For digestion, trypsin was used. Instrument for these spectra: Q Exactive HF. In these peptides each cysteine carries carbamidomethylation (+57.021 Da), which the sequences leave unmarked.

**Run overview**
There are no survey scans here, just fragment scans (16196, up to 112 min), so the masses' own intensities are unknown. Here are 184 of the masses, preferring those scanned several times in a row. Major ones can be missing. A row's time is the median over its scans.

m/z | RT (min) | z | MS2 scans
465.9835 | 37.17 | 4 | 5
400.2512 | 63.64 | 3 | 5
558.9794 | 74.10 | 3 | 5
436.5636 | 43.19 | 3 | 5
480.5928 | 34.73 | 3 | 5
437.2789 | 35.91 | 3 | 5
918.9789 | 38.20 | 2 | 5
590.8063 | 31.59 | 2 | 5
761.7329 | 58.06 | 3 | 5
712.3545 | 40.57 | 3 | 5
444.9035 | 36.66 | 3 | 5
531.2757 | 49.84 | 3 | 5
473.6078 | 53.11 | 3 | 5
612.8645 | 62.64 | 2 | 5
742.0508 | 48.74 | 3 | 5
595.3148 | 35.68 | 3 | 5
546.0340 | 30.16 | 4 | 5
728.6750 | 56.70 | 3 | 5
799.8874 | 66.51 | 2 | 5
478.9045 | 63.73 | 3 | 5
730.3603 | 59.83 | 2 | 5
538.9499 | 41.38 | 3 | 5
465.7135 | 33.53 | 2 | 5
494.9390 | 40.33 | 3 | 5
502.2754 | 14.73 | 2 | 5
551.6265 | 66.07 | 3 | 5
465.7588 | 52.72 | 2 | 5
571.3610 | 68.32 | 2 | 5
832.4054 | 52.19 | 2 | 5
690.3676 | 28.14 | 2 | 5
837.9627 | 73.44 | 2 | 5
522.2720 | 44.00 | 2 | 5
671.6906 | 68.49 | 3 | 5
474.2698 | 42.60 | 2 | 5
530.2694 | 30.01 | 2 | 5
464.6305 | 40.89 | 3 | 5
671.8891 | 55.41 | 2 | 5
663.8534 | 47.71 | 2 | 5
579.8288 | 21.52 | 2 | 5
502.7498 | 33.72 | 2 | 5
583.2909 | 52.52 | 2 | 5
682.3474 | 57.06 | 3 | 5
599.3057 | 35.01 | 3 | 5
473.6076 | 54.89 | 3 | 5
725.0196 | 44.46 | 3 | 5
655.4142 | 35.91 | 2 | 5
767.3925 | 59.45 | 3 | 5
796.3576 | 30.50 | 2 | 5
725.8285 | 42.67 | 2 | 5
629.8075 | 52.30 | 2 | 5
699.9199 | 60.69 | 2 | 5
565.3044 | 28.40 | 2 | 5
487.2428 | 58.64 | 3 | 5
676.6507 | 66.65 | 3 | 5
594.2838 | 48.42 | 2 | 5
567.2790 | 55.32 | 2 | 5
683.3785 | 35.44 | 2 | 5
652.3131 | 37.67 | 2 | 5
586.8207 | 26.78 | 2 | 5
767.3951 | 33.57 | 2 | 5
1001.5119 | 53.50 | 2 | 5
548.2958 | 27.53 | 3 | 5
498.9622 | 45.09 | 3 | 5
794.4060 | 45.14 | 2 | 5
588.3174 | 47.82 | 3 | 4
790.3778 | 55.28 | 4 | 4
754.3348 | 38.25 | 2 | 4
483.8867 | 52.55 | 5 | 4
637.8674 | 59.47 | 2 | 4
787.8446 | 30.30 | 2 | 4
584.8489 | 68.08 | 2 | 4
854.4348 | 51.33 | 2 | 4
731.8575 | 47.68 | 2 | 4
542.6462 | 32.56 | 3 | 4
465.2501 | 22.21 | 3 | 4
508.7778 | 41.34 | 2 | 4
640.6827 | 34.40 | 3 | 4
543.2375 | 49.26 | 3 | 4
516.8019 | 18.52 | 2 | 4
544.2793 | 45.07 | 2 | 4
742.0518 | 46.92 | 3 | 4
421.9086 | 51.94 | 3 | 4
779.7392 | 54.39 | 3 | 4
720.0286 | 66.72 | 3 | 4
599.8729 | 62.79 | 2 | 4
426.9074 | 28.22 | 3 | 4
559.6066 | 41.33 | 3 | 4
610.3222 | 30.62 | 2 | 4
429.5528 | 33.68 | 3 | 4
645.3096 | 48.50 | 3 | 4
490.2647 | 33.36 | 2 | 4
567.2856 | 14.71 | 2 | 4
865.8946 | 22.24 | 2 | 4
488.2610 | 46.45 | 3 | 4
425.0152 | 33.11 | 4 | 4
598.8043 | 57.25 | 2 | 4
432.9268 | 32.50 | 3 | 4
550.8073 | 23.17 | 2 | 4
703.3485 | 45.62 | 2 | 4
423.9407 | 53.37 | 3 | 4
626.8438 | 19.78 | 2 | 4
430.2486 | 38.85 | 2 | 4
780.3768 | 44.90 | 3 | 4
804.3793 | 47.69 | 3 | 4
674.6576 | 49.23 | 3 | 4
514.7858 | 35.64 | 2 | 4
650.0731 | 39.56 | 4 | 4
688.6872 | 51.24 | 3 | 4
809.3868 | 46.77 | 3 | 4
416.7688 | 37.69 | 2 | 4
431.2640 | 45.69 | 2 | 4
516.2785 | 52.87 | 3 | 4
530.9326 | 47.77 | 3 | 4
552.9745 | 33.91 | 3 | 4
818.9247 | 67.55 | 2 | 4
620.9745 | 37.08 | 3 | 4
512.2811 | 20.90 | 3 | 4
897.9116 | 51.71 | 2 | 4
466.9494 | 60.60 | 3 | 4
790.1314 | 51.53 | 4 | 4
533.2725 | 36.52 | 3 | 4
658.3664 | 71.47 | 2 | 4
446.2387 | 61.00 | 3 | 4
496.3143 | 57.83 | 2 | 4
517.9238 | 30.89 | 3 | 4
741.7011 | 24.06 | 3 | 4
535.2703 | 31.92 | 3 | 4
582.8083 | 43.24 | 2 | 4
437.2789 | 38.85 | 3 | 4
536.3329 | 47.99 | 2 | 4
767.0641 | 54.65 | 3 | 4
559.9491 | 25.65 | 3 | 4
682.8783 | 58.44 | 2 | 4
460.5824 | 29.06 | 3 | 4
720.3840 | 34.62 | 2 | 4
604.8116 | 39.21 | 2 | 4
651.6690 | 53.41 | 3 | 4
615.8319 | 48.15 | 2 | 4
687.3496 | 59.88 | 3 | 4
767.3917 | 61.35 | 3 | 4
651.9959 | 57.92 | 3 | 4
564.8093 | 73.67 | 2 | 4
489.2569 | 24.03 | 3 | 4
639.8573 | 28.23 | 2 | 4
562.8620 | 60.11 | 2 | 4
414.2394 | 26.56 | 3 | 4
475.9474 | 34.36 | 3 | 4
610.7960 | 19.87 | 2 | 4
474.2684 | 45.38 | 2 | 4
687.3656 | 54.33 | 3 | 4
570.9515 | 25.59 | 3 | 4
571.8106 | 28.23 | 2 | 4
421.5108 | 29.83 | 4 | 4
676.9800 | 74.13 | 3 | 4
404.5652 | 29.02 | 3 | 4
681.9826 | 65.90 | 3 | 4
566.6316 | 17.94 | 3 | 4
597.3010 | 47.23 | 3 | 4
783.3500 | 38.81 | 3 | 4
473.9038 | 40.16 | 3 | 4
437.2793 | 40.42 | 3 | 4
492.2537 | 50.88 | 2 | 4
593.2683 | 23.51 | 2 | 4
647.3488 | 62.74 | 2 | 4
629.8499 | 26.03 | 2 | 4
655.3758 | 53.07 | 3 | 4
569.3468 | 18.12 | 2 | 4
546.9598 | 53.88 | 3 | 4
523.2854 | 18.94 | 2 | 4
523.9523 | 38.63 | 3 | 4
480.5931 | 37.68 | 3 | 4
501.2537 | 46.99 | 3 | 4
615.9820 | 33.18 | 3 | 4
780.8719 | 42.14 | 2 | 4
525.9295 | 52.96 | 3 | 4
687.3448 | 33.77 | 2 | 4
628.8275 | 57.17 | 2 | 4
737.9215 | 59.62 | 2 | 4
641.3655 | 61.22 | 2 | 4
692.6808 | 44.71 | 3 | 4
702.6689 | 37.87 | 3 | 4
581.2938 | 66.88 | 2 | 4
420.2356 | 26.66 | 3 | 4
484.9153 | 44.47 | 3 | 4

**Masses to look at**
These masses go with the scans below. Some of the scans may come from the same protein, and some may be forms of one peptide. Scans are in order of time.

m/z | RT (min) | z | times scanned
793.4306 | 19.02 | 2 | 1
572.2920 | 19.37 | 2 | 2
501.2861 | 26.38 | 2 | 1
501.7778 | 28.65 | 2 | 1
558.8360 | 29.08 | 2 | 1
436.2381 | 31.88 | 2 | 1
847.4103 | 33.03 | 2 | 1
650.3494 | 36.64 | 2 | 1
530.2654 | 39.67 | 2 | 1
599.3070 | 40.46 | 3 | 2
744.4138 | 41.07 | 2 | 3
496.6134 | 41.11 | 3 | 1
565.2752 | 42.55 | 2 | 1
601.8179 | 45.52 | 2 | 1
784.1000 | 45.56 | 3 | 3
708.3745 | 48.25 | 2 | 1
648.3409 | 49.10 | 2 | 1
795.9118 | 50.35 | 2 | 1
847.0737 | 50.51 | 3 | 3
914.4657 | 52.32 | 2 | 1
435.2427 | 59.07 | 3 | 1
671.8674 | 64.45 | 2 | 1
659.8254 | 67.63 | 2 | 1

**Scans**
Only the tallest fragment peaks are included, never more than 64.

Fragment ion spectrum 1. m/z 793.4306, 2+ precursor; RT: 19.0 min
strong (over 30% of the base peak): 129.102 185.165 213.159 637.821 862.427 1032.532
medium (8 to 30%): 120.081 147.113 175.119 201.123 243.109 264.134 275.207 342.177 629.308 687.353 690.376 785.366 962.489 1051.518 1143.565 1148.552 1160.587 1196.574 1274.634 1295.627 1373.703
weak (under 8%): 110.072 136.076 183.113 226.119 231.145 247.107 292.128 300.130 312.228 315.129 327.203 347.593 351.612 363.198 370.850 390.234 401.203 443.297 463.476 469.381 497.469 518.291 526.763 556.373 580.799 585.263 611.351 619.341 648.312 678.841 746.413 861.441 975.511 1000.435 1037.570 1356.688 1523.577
First choice: IVVNQGLGDATQDKK
How sure: 99%
Competing matches: n/a
Fragment assignments: 147.113 y1 +K, 275.207 y2 +K, 390.234 y3 +D, 518.291 y4 +Q, 619.341 y5 +T, 690.376 y6 +A, 862.427 y8 +GD, 975.511 y9 +L, 1032.532 y10 +G, 1160.587 y11 +Q, 580.799 y11^2+, 1274.634 y12 +N, 637.821 y12^2+, 1373.703 y13 +V, 687.353 y13^2+, 213.159 b2 +IV, 312.228 b3 +V, 611.351 b6 +NQG, 129.102 y1-H2O, 1143.565 y11-NH3, 629.308 y12-NH3^2+, 1356.688 y13-NH3, 678.841 y13-NH3^2+, 185.165 a2, 243.109 int NQ, 300.130 int NQG, 342.177 int VNQ

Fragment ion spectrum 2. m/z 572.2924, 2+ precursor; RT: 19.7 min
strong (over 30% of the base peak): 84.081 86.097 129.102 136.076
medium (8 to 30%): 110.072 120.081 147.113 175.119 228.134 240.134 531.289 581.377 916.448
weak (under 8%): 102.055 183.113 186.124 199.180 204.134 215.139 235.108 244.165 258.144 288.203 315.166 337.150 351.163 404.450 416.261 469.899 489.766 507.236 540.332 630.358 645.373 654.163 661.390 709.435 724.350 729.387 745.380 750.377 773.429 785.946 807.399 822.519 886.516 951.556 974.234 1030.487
First choice: INGNDVDQIR
How sure: 99%
Competing matches: n/a
Fragment assignments: 175.119 y1 +R, 288.203 y2 +I, 416.261 y3 +Q, 531.289 y4 +D, 630.358 y5 +V, 745.380 y6 +D, 916.448 y8 +GN, 1030.487 y9 +N, 228.134 b2 +IN, 507.236 y9-NH3^2+, 86.097 imm. L/I

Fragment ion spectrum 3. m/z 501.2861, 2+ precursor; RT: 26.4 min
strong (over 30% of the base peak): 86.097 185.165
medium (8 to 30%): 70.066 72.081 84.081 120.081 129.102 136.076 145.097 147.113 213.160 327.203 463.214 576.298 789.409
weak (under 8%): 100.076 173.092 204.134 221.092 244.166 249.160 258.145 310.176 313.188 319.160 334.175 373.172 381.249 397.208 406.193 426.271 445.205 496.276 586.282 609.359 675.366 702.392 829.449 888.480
First choice: IVNVLGSDGK
How sure: 99%
Competing matches: n/a
Fragment assignments: 147.113 y1 +K, 204.134 y2 +G, 319.160 y3 +D, 406.193 y4 +S, 463.214 y5 +G, 576.298 y6 +L, 675.366 y7 +V, 789.409 y8 +N, 888.480 y9 +V, 213.160 b2 +IV, 327.203 b3 +N, 426.271 b4 +V, 129.102 y1-H2O, 445.205 y5-H2O, 310.176 b3-NH3, 185.165 a2, 258.145 int LGS, 313.188 int VNV, 373.172 int LGSD, 72.081 imm. V, 84.081 imm. K-NH3, 86.097 imm. L/I

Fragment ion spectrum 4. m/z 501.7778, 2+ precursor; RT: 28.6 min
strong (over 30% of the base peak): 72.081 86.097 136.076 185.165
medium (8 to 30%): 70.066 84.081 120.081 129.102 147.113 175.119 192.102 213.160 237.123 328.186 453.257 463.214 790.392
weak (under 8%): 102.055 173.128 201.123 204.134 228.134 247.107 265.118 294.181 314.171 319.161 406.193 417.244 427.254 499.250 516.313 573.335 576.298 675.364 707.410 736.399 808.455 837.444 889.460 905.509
Compared with scan 3, the neutral mass is about 0.98 Da heavier. The peaks in common include that scan's b2, y1, y2, y3, y4, y5, y6 and y7. Shifted by that mass: scan 3's b3 to 328.186, b4 to 427.254, y8 to 790.392, y9 to 889.460.
First choice: IVN(+0.98)VLGSDGK
How sure: 99%
Competing matches: n/a
Fragment assignments: 147.113 y1 +K, 204.134 y2 +G, 319.161 y3 +D, 406.193 y4 +S, 463.214 y5 +G, 576.298 y6 +L, 675.364 y7 +V, 790.392 y8 +N(+0.98), 889.460 y9 +V, 213.160 b2 +IV, 328.186 b3 +N(+0.98), 427.254 b4 +V, 129.102 y1-H2O, 185.165 a2, 314.171 int VN(+0.98)V, 72.081 imm. V, 84.081 imm. K-NH3, 86.097 imm. L/I

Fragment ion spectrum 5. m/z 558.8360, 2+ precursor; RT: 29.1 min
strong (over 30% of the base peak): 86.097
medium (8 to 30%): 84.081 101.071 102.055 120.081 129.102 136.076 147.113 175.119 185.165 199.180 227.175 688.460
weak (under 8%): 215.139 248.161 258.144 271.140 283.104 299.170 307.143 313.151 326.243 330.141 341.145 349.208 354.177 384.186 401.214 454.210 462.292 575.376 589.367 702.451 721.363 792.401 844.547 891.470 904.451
First choice: ASNGVIIITTK
How sure: 98%
Competing matches: n/a
Fragment assignments: 147.113 y1 +K, 248.161 y2 +T, 349.208 y3 +T, 462.292 y4 +I, 575.376 y5 +I, 688.460 y6 +I, 844.547 y8 +GV, 330.141 b4, 129.102 y1-H2O, 199.180 int II-CO, 215.139 int IT, 227.175 int II, 271.140 int NGV, 326.243 int VII, 84.081 imm. K-NH3, 86.097 imm. L/I

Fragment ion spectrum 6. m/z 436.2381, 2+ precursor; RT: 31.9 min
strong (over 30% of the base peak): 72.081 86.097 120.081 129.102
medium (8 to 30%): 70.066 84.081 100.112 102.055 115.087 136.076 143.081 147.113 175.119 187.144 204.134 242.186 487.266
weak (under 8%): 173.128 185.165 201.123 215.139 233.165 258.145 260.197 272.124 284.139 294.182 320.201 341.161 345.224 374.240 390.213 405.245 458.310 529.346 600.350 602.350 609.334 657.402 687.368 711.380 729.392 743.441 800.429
First choice: AAELPWGK
How sure: 99%
Competing matches: n/a
Fragment assignments: 147.113 y1 +K, 204.134 y2 +G, 390.213 y3 +W, 487.266 y4 +P, 600.350 y5 +L, 729.392 y6 +E, 800.429 y7 +A, 143.081 b2 +AA, 272.124 b3 +E, 129.102 y1-H2O, 711.380 y6-H2O, 115.087 a2, 284.139 int PW, 341.161 int PWG, 70.066 imm. P, 84.081 imm. K-NH3, 86.097 imm. L/I, 102.055 imm. E

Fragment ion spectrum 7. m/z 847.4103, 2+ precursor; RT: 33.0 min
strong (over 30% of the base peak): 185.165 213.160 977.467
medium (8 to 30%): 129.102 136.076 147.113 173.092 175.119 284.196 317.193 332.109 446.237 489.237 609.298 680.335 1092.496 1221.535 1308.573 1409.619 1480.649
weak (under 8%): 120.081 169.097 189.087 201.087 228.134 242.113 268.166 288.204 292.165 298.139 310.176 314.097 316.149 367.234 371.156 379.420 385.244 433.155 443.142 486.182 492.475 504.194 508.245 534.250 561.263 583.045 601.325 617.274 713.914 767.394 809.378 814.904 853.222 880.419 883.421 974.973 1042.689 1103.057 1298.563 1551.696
First choice: VIATSEDPAEAYEAAR picked at isotope +1
How sure: 99%
Competing matches: n/a
Fragment assignments: 175.119 y1 +R, 317.193 y3 +AA, 446.237 y4 +E, 609.298 y5 +Y, 680.335 y6 +A, 809.378 y7 +E, 880.419 y8 +A, 977.467 y9 +P, 489.237 y9^2+, 1092.496 y10 +D, 1221.535 y11 +E, 1308.573 y12 +S, 1409.619 y13 +T, 1480.649 y14 +A, 213.160 b2 +VI, 284.196 b3 +A, 385.244 b4 +T, 367.234 b4-H2O, 185.165 a2, 169.097 int PA, 173.092 int AT, 189.087 int TS, 201.087 int AE, 298.139 int PAE, 314.097 int SED-H2O, 332.109 int SED, 433.155 int TSED, 136.076 imm. Y

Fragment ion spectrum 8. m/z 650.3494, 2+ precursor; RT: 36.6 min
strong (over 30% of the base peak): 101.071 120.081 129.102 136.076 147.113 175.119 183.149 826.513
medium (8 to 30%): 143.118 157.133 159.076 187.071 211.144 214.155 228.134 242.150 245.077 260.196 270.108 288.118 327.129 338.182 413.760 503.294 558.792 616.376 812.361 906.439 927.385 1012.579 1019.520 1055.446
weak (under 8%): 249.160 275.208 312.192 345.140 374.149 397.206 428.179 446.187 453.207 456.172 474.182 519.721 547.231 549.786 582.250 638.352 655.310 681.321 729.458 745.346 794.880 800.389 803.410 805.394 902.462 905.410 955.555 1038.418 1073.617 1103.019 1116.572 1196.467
First choice: DATGEPIIGATVR
How sure: 99%
Competing matches: n/a
Fragment assignments: 175.119 y1 +R, 503.294 y5, 616.376 y6 +I, 729.458 y7 +I, 826.513 y8 +P, 413.760 y8^2+, 955.555 y9 +E, 1012.579 y10 +G, 187.071 b2 +DA, 288.118 b3 +T, 345.140 b4 +G, 474.182 b5 +E, 270.108 b3-H2O, 327.129 b4-H2O, 456.172 b5-H2O, 159.076 a2, 446.187 a5, 242.150 int IGA, 397.206 int GEPI
Likely interfering peptide: NMQDMVEDYR (2+, m/z 650.77): 338.182 y2, 374.149 b3, 453.207 y3, 582.250 y4, 681.321 y5, 812.361 y6, 927.385 y7, 1055.446 y8

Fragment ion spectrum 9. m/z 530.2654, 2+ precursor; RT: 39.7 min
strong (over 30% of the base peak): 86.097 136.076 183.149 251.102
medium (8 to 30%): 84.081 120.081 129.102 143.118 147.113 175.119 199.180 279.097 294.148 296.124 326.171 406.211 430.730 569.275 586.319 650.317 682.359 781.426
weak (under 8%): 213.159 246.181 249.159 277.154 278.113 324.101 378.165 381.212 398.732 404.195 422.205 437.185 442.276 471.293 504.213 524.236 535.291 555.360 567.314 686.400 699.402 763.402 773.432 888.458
First choice: DYVLYCVK
How sure: 99%
Competing matches: n/a
Fragment assignments: 147.113 y1 +K, 246.181 y2 +V, 406.211 y3 +C, 569.275 y4 +Y, 682.359 y5 +L, 781.426 y6 +V, 279.097 b2 +DY, 378.165 b3 +V, 129.102 y1-H2O, 251.102 a2, 213.159 int VL, 249.159 int LY-CO, 277.154 int LY, 324.101 int YC, 437.185 int LYC, 84.081 imm. K-NH3, 86.097 imm. L/I, 136.076 imm. Y

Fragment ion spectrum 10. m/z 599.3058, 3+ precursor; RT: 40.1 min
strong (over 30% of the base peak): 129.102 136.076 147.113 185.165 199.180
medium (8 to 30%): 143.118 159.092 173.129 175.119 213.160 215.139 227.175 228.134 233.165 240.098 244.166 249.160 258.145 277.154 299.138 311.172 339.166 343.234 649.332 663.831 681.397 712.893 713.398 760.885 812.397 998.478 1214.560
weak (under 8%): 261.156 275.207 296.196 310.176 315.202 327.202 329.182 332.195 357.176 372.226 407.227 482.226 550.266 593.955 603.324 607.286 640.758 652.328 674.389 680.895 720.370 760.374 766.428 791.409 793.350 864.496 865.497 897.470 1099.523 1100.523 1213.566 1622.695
First choice: EQVIINTWYGGEMKK
How sure: 99%
Competing matches: n/a
Fragment assignments: 147.113 y1 +K, 275.207 y2 +K, 649.332 y6, 812.397 y7 +Y, 998.478 y8 +W, 1099.523 y9 +T, 550.266 y9^2+, 1213.566 y10 +N, 607.286 y10^2+, 663.831 y11^2+ +I, 720.370 y12^2+ +I, 357.176 b3 +EQV, 129.102 y1-H2O, 240.098 b2-H2O, 339.166 b3-H2O, 329.182 a3, 136.076 imm. Y, 159.092 imm. W, 1100.523 y9 isotope

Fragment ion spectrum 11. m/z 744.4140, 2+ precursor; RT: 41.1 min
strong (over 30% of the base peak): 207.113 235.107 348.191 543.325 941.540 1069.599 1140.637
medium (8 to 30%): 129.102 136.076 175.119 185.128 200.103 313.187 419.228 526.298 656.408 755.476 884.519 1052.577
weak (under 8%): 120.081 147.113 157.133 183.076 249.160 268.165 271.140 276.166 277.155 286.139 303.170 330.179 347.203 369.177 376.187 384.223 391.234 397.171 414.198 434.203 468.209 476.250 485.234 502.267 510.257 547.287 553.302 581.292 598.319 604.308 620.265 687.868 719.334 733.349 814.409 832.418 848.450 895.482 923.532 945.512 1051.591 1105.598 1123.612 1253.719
First choice: AYIAQGEVIPVATR
How sure: 99%
Competing matches: n/a
Fragment assignments: 175.119 y1 +R, 276.166 y2 +T, 347.203 y3 +A, 543.325 y5 +PV, 656.408 y6 +I, 755.476 y7 +V, 884.519 y8 +E, 941.540 y9 +G, 1069.599 y10 +Q, 1140.637 y11 +A, 1253.719 y12 +I, 235.107 b2 +AY, 348.191 b3 +I, 419.228 b4 +A, 547.287 b5 +Q, 604.308 b6 +G, 733.349 b7 +E, 832.418 b8 +V, 945.512 b9 +I, 526.298 y5-NH3, 923.532 y9-H2O, 1051.591 y10-H2O, 1052.577 y10-NH3, 330.179 b3-H2O, 814.409 b8-H2O, 1123.612 b11-H2O, 207.113 a2, 391.234 a4, 157.133 int IA-CO, 185.128 int IA, 200.103 int AQ, 249.160 int YI-CO, 268.165 int PVA, 277.155 int YI, 286.139 int GEV, 313.187 int IAQ, 414.198 int QGEV, 476.250 int YIAQ, 136.076 imm. Y

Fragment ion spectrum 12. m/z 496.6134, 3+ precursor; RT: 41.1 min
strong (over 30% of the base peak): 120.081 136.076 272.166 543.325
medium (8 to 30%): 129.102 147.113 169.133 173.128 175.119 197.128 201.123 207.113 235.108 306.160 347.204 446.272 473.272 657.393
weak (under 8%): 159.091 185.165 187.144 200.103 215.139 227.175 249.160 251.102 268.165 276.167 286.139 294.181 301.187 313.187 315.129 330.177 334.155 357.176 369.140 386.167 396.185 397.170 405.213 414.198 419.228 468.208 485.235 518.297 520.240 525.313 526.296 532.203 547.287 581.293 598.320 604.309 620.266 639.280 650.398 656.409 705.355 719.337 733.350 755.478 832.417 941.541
Same neutral mass as scan 11, in a different charge state and at about the same time. Shared peaks include that scan's b8, y1, y2, y3, y5, y6, y7 and y9.
First choice: AYIAQGEVIPVATR
How sure: 99%
Competing matches: n/a
Fragment assignments: 175.119 y1 +R, 276.167 y2 +T, 347.204 y3 +A, 446.272 y4 +V, 543.325 y5 +P, 272.166 y5^2+, 656.409 y6 +I, 755.478 y7 +V, 941.541 y9 +GE, 235.108 b2 +AY, 419.228 b4 +IA, 547.287 b5 +Q, 604.309 b6 +G, 733.350 b7 +E, 832.417 b8 +V, 525.313 y5-H2O, 526.296 y5-NH3, 330.177 b3-H2O, 207.113 a2, 705.355 a7, 169.133 int PV-CO, 197.128 int PV, 200.103 int AQ, 268.165 int PVA, 286.139 int GEV, 313.187 int IAQ, 315.129 int QGE, 386.167 int AQGE, 414.198 int QGEV, 136.076 imm. Y

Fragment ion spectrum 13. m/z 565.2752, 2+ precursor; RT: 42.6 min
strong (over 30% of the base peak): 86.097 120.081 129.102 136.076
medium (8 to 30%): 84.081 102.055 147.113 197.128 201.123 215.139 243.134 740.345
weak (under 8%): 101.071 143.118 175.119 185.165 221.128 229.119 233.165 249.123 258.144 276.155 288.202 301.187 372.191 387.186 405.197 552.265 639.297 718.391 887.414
First choice: ELFTSFEEK
How sure: 99%
Competing matches: n/a
Fragment assignments: 147.113 y1 +K, 276.155 y2 +E, 405.197 y3 +E, 552.265 y4 +F, 639.297 y5 +S, 740.345 y6 +T, 887.414 y7 +F, 243.134 b2 +EL, 129.102 y1-H2O, 258.144 y2-H2O, 387.186 y3-H2O, 372.191 b3-H2O, 102.055 a1, 215.139 a2, 221.128 int FT-CO, 249.123 int FT, 84.081 imm. K-NH3, 86.097 imm. L/I, 120.081 imm. F

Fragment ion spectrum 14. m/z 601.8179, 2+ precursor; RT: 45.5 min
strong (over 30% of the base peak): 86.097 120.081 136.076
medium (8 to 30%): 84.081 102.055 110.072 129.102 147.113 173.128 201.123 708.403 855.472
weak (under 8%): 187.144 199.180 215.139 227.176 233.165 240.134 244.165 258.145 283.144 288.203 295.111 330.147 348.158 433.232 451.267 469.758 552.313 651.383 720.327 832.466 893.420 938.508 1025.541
First choice: LSM(+15.99)FGVTYLR
How sure: 99%
Competing matches: n/a
Fragment assignments: 288.203 y2 +LR, 451.267 y3 +Y, 552.313 y4 +T, 651.383 y5 +V, 708.403 y6 +G, 855.472 y7 +F, 201.123 b2 +LS, 348.158 b3 +M(+15.99), 938.508 y8-CH4SO, 1025.541 y9-CH4SO, 330.147 b3-H2O, 173.128 a2, 240.134 int GVT-H2O, 258.145 int GVT, 295.111 int M(+15.99)F, 86.097 imm. L/I, 120.081 imm. F, 136.076 imm. Y

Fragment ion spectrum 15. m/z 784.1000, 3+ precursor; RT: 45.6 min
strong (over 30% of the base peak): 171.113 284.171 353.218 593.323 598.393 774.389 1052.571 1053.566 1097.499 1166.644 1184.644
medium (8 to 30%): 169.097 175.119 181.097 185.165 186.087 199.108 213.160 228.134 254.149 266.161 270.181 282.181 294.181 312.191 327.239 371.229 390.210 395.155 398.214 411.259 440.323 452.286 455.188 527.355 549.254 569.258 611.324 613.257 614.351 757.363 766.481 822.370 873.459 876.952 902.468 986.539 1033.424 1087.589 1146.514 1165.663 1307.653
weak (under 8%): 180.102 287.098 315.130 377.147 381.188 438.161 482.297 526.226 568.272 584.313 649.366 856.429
First choice: KVVISAPAGN(+0.98)DLPTIVYNVNHK
How sure: 80%
Competing matches: KVVISAPAGNDLPTIVYNVNHK picked at isotope +1 - 10%
Fragment assignments (first sequence): 284.171 y2 +HK, 398.214 y3 +N, 611.324 y5 +NV, 774.389 y6 +Y, 873.459 y7 +V, 986.539 y8 +I, 1087.589 y9 +T, 1184.644 y10 +P, 649.366 y11^2+ +L, 876.952 y16^2+, 327.239 b3 +KVV, 440.323 b4 +I, 527.355 b5 +S, 598.393 b6 +A, 766.481 b8 +PA, 1053.566 b11 +GN(+0.98)D, 1166.644 b12 +L, 266.161 y2-H2O, 381.188 y3-NH3, 757.363 y6-NH3, 856.429 y7-NH3, 584.313 y10-NH3^2+, 294.181 int LPT-H2O, 312.191 int LPT, 371.229 int VISA, 411.259 int PTIV, 569.258 int PAGN(+0.98)DL

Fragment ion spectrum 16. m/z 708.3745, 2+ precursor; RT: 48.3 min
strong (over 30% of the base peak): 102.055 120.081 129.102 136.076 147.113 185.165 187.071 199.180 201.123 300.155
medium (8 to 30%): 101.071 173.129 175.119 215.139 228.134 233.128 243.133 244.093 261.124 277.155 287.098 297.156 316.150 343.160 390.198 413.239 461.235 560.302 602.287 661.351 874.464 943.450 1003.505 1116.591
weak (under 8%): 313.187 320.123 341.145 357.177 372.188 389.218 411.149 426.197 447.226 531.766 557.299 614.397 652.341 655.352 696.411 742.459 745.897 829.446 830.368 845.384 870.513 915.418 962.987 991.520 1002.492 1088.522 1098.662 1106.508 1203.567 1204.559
First choice: N(+0.98)ALLENVTVAADGK
How sure: 98%
Competing matches: n/a
Fragment assignments: 147.113 y1 +K, 390.198 y4 +ADG, 461.235 y5 +A, 560.302 y6 +V, 661.351 y7 +T, 874.464 y9 +NV, 1003.505 y10 +E, 1116.591 y11 +L, 187.071 b2 +N(+0.98)A, 300.155 b3 +L, 413.239 b4 +L, 129.102 y1-H2O, 372.188 y4-H2O, 244.093 int ADG, 343.160 int ENV, 357.177 int LEN, 102.055 imm. E

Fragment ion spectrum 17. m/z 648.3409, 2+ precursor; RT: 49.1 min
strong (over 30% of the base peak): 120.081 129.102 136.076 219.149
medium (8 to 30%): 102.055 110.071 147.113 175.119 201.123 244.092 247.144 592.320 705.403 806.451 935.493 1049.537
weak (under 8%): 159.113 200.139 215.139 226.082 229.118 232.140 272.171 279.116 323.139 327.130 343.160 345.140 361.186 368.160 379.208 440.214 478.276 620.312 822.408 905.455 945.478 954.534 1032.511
First choice: FVNETINVFGR
How sure: 99%
Competing matches: n/a
Fragment assignments: 175.119 y1 +R, 232.140 y2 +G, 379.208 y3 +F, 478.276 y4 +V, 592.320 y5 +N, 705.403 y6 +I, 806.451 y7 +T, 935.493 y8 +E, 1049.537 y9 +N, 247.144 b2 +FV, 361.186 b3 +N, 1032.511 y9-NH3, 219.149 a2, 215.139 int TI, 226.082 int NE-H2O, 244.092 int NE, 327.130 int NET-H2O, 343.160 int VNE, 345.140 int NET, 102.055 imm. E, 120.081 imm. F

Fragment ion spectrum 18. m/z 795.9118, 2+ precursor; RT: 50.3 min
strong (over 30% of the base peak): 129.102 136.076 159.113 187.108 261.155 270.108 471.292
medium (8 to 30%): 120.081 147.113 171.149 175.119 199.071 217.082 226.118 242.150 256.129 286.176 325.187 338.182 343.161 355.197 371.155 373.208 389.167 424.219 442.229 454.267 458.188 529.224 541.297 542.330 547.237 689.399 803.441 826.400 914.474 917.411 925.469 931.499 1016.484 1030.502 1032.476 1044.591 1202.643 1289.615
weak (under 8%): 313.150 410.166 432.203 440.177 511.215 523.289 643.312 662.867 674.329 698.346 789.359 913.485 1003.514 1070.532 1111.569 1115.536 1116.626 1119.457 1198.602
First choice: DTATSAIQNFAPINK
How sure: 99%
Competing matches: n/a
Fragment assignments: 147.113 y1 +K, 261.155 y2 +N, 471.292 y4 +PI, 542.330 y5 +A, 689.399 y6 +F, 803.441 y7 +N, 931.499 y8 +Q, 1044.591 y9 +I, 1202.643 y11 +SA, 217.082 b2 +DT, 389.167 b4 +AT, 547.237 b6 +SA, 129.102 y1-H2O, 454.267 y4-NH3, 914.474 y8-NH3, 199.071 b2-H2O, 270.108 b3-H2O, 371.155 b4-H2O, 458.188 b5-H2O, 529.224 b6-H2O, 242.150 int IQ, 325.187 int PIN, 373.208 int TSAI, 120.081 imm. F

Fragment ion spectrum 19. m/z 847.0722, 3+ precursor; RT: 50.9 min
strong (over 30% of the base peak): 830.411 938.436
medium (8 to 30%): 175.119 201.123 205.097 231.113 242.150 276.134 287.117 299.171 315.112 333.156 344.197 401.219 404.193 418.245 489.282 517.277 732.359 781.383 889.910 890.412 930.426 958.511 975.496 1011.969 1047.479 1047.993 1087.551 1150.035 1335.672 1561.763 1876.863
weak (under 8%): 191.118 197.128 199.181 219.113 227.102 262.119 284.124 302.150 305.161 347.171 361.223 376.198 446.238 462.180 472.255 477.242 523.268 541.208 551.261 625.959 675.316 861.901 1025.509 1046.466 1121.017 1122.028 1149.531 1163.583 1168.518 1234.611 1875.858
First choice: GAIGFAFPGCPETFEKPQQQSSR
How sure: 99%
Competing matches: n/a
Fragment assignments: 175.119 y1 +R, 477.242 y4 +QSS, 830.411 y7 +PQQ, 958.511 y8 +K, 1087.551 y9 +E, 1234.611 y10 +F, 1335.672 y11 +T, 1561.763 y13 +PE, 781.383 y13^2+, 889.910 y15^2+ +GC, 1875.858 y16 +P, 938.436 y16^2+, 1011.969 y17^2+ +F, 1047.479 y18^2+ +A, 1121.017 y19^2+ +F, 1149.531 y20^2+ +G, 242.150 b3 +GAI, 299.171 b4 +G, 446.238 b5 +F, 517.277 b6 +A, 418.245 a5, 489.282 a6, 191.118 int FA-CO, 205.097 int GF, 219.113 int FA, 227.102 int PE, 276.134 int GFA, 302.150 int FPG, 315.112 int PGC, 462.180 int FPGC, 541.208 int PGCPE, 732.359 int PETFEK, 890.412 y15^2+ isotope

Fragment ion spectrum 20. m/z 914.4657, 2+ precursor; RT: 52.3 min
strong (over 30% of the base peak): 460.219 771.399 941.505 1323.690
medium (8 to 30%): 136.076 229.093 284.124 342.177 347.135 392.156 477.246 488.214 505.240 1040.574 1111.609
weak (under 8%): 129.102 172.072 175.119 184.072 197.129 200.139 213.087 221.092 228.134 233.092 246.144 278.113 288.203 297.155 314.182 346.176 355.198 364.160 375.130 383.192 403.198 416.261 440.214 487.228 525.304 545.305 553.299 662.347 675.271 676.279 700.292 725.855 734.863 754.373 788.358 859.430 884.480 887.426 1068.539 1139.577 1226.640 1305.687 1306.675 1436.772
First choice: YGGNLPDAVGIPEEQLR
How sure: 99%
Competing matches: n/a
Fragment assignments: 175.119 y1 +R, 288.203 y2 +L, 416.261 y3 +Q, 545.305 y4 +E, 771.399 y6 +PE, 884.480 y7 +I, 941.505 y8 +G, 1040.574 y9 +V, 1111.609 y10 +A, 1226.640 y11 +D, 1323.690 y12 +P, 662.347 y12^2+, 1436.772 y13 +L, 221.092 b2 +YG, 278.113 b3 +G, 392.156 b4 +N, 505.240 b5 +L, 788.358 b8 +PDA, 887.426 b9 +V, 754.373 y6-NH3, 1305.687 y12-H2O, 375.130 b4-NH3, 487.228 b5-H2O, 488.214 b5-NH3, 700.292 b7-NH3, 364.160 a4, 477.246 a5, 859.430 a9, 172.072 int GN, 200.139 int NL-CO, 213.087 int PD, 228.134 int NL, 229.093 int GGN, 284.124 int PDA, 342.177 int GGNL, 383.192 int PDAV, 440.214 int NLPD, 553.299 int PDAVGI, 136.076 imm. Y

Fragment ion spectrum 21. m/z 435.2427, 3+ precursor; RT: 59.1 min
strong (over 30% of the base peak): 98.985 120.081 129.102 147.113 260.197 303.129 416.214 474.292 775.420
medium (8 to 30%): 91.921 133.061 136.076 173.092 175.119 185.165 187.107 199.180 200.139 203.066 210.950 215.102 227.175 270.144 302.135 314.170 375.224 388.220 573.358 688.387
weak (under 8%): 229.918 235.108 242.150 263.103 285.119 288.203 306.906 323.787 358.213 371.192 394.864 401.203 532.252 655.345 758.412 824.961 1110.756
First choice: TSNILSDVVDLK
How sure: 99%
Competing matches: n/a
Fragment assignments: 147.113 y1 +K, 260.197 y2 +L, 375.224 y3 +D, 474.292 y4 +V, 573.358 y5 +V, 688.387 y6 +D, 775.420 y7 +S, 303.129 b3 +TSN, 416.214 b4 +I, 129.102 y1-H2O, 285.119 b3-H2O, 388.220 a4, 302.135 int SDV, 314.170 int DVV, 401.203 int SDVV

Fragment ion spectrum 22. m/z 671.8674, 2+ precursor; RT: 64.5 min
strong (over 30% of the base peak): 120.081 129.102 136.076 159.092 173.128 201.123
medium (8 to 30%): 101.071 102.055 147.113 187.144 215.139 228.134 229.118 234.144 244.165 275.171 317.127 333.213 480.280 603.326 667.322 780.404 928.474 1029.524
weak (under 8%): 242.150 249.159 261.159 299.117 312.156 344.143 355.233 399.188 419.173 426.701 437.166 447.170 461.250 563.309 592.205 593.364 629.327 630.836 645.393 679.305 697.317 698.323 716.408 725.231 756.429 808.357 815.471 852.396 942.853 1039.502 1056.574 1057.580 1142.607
First choice: SLLTGDYLFVSK
How sure: 99%
Competing matches: n/a
Fragment assignments: 147.113 y1 +K, 234.144 y2 +S, 333.213 y3 +V, 480.280 y4 +F, 593.364 y5 +L, 756.429 y6 +Y, 928.474 y8 +GD, 1029.524 y9 +T, 1142.607 y10 +L, 201.123 b2 +SL, 129.102 y1-H2O, 173.128 a2, 187.144 int LT-CO, 215.139 int LT, 261.159 int LF, 437.166 int TGDY, 120.081 imm. F, 136.076 imm. Y

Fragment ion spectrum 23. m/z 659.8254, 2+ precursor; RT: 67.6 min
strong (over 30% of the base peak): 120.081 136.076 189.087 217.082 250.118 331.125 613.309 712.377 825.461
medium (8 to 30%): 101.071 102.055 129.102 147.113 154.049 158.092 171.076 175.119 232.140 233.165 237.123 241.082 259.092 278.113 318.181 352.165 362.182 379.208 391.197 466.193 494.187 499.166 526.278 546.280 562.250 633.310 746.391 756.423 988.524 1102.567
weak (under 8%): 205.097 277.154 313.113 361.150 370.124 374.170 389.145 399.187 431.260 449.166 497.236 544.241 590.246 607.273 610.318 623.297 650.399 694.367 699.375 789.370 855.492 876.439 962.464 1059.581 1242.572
First choice: SENYLVSFFGR
How sure: 99%
Competing matches: n/a
Fragment assignments: 175.119 y1 +R, 232.140 y2 +G, 379.208 y3 +F, 526.278 y4 +F, 613.309 y5 +S, 712.377 y6 +V, 825.461 y7 +L, 988.524 y8 +Y, 1102.567 y9 +N, 217.082 b2 +SE, 331.125 b3 +N, 494.187 b4 +Y, 607.273 b5 +L, 158.092 y1-NH3, 362.182 y3-NH3, 694.367 y6-H2O, 313.113 b3-H2O, 590.246 b5-NH3, 189.087 a2, 466.193 a4, 205.097 int FG, 250.118 int NY-CO, 277.154 int YL, 278.113 int NY, 352.165 int FFG, 391.197 int NYL, 102.055 imm. E, 120.081 imm. F, 136.076 imm. Y

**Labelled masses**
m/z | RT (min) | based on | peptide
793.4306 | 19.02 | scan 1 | IVVNQGLGDATQDKK
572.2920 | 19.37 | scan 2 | INGNDVDQIR
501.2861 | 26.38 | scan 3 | IVNVLGSDGK
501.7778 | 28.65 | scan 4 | IVN(+0.98)VLGSDGK
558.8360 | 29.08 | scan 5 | ASNGVIIITTK
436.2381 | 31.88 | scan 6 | AAELPWGK
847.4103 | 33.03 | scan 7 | VIATSEDPAEAYEAAR picked at isotope +1
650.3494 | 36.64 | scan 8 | DATGEPIIGATVR
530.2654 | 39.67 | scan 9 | DYVLYCVK
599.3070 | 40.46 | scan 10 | EQVIINTWYGGEMKK
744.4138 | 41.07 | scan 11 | AYIAQGEVIPVATR
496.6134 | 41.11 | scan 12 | AYIAQGEVIPVATR
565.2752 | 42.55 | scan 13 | ELFTSFEEK
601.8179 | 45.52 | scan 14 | LSM(+15.99)FGVTYLR
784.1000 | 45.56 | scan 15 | KVVISAPAGN(+0.98)DLPTIVYNVNHK (uncertain)
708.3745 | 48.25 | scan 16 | N(+0.98)ALLENVTVAADGK
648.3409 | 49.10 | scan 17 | FVNETINVFGR
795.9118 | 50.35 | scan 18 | DTATSAIQNFAPINK
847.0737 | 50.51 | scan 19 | GAIGFAFPGCPETFEKPQQQSSR
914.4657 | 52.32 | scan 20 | YGGNLPDAVGIPEEQLR
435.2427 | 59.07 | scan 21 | TSNILSDVVDLK
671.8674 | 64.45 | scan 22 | SLLTGDYLFVSK
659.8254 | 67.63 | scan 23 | SENYLVSFFGR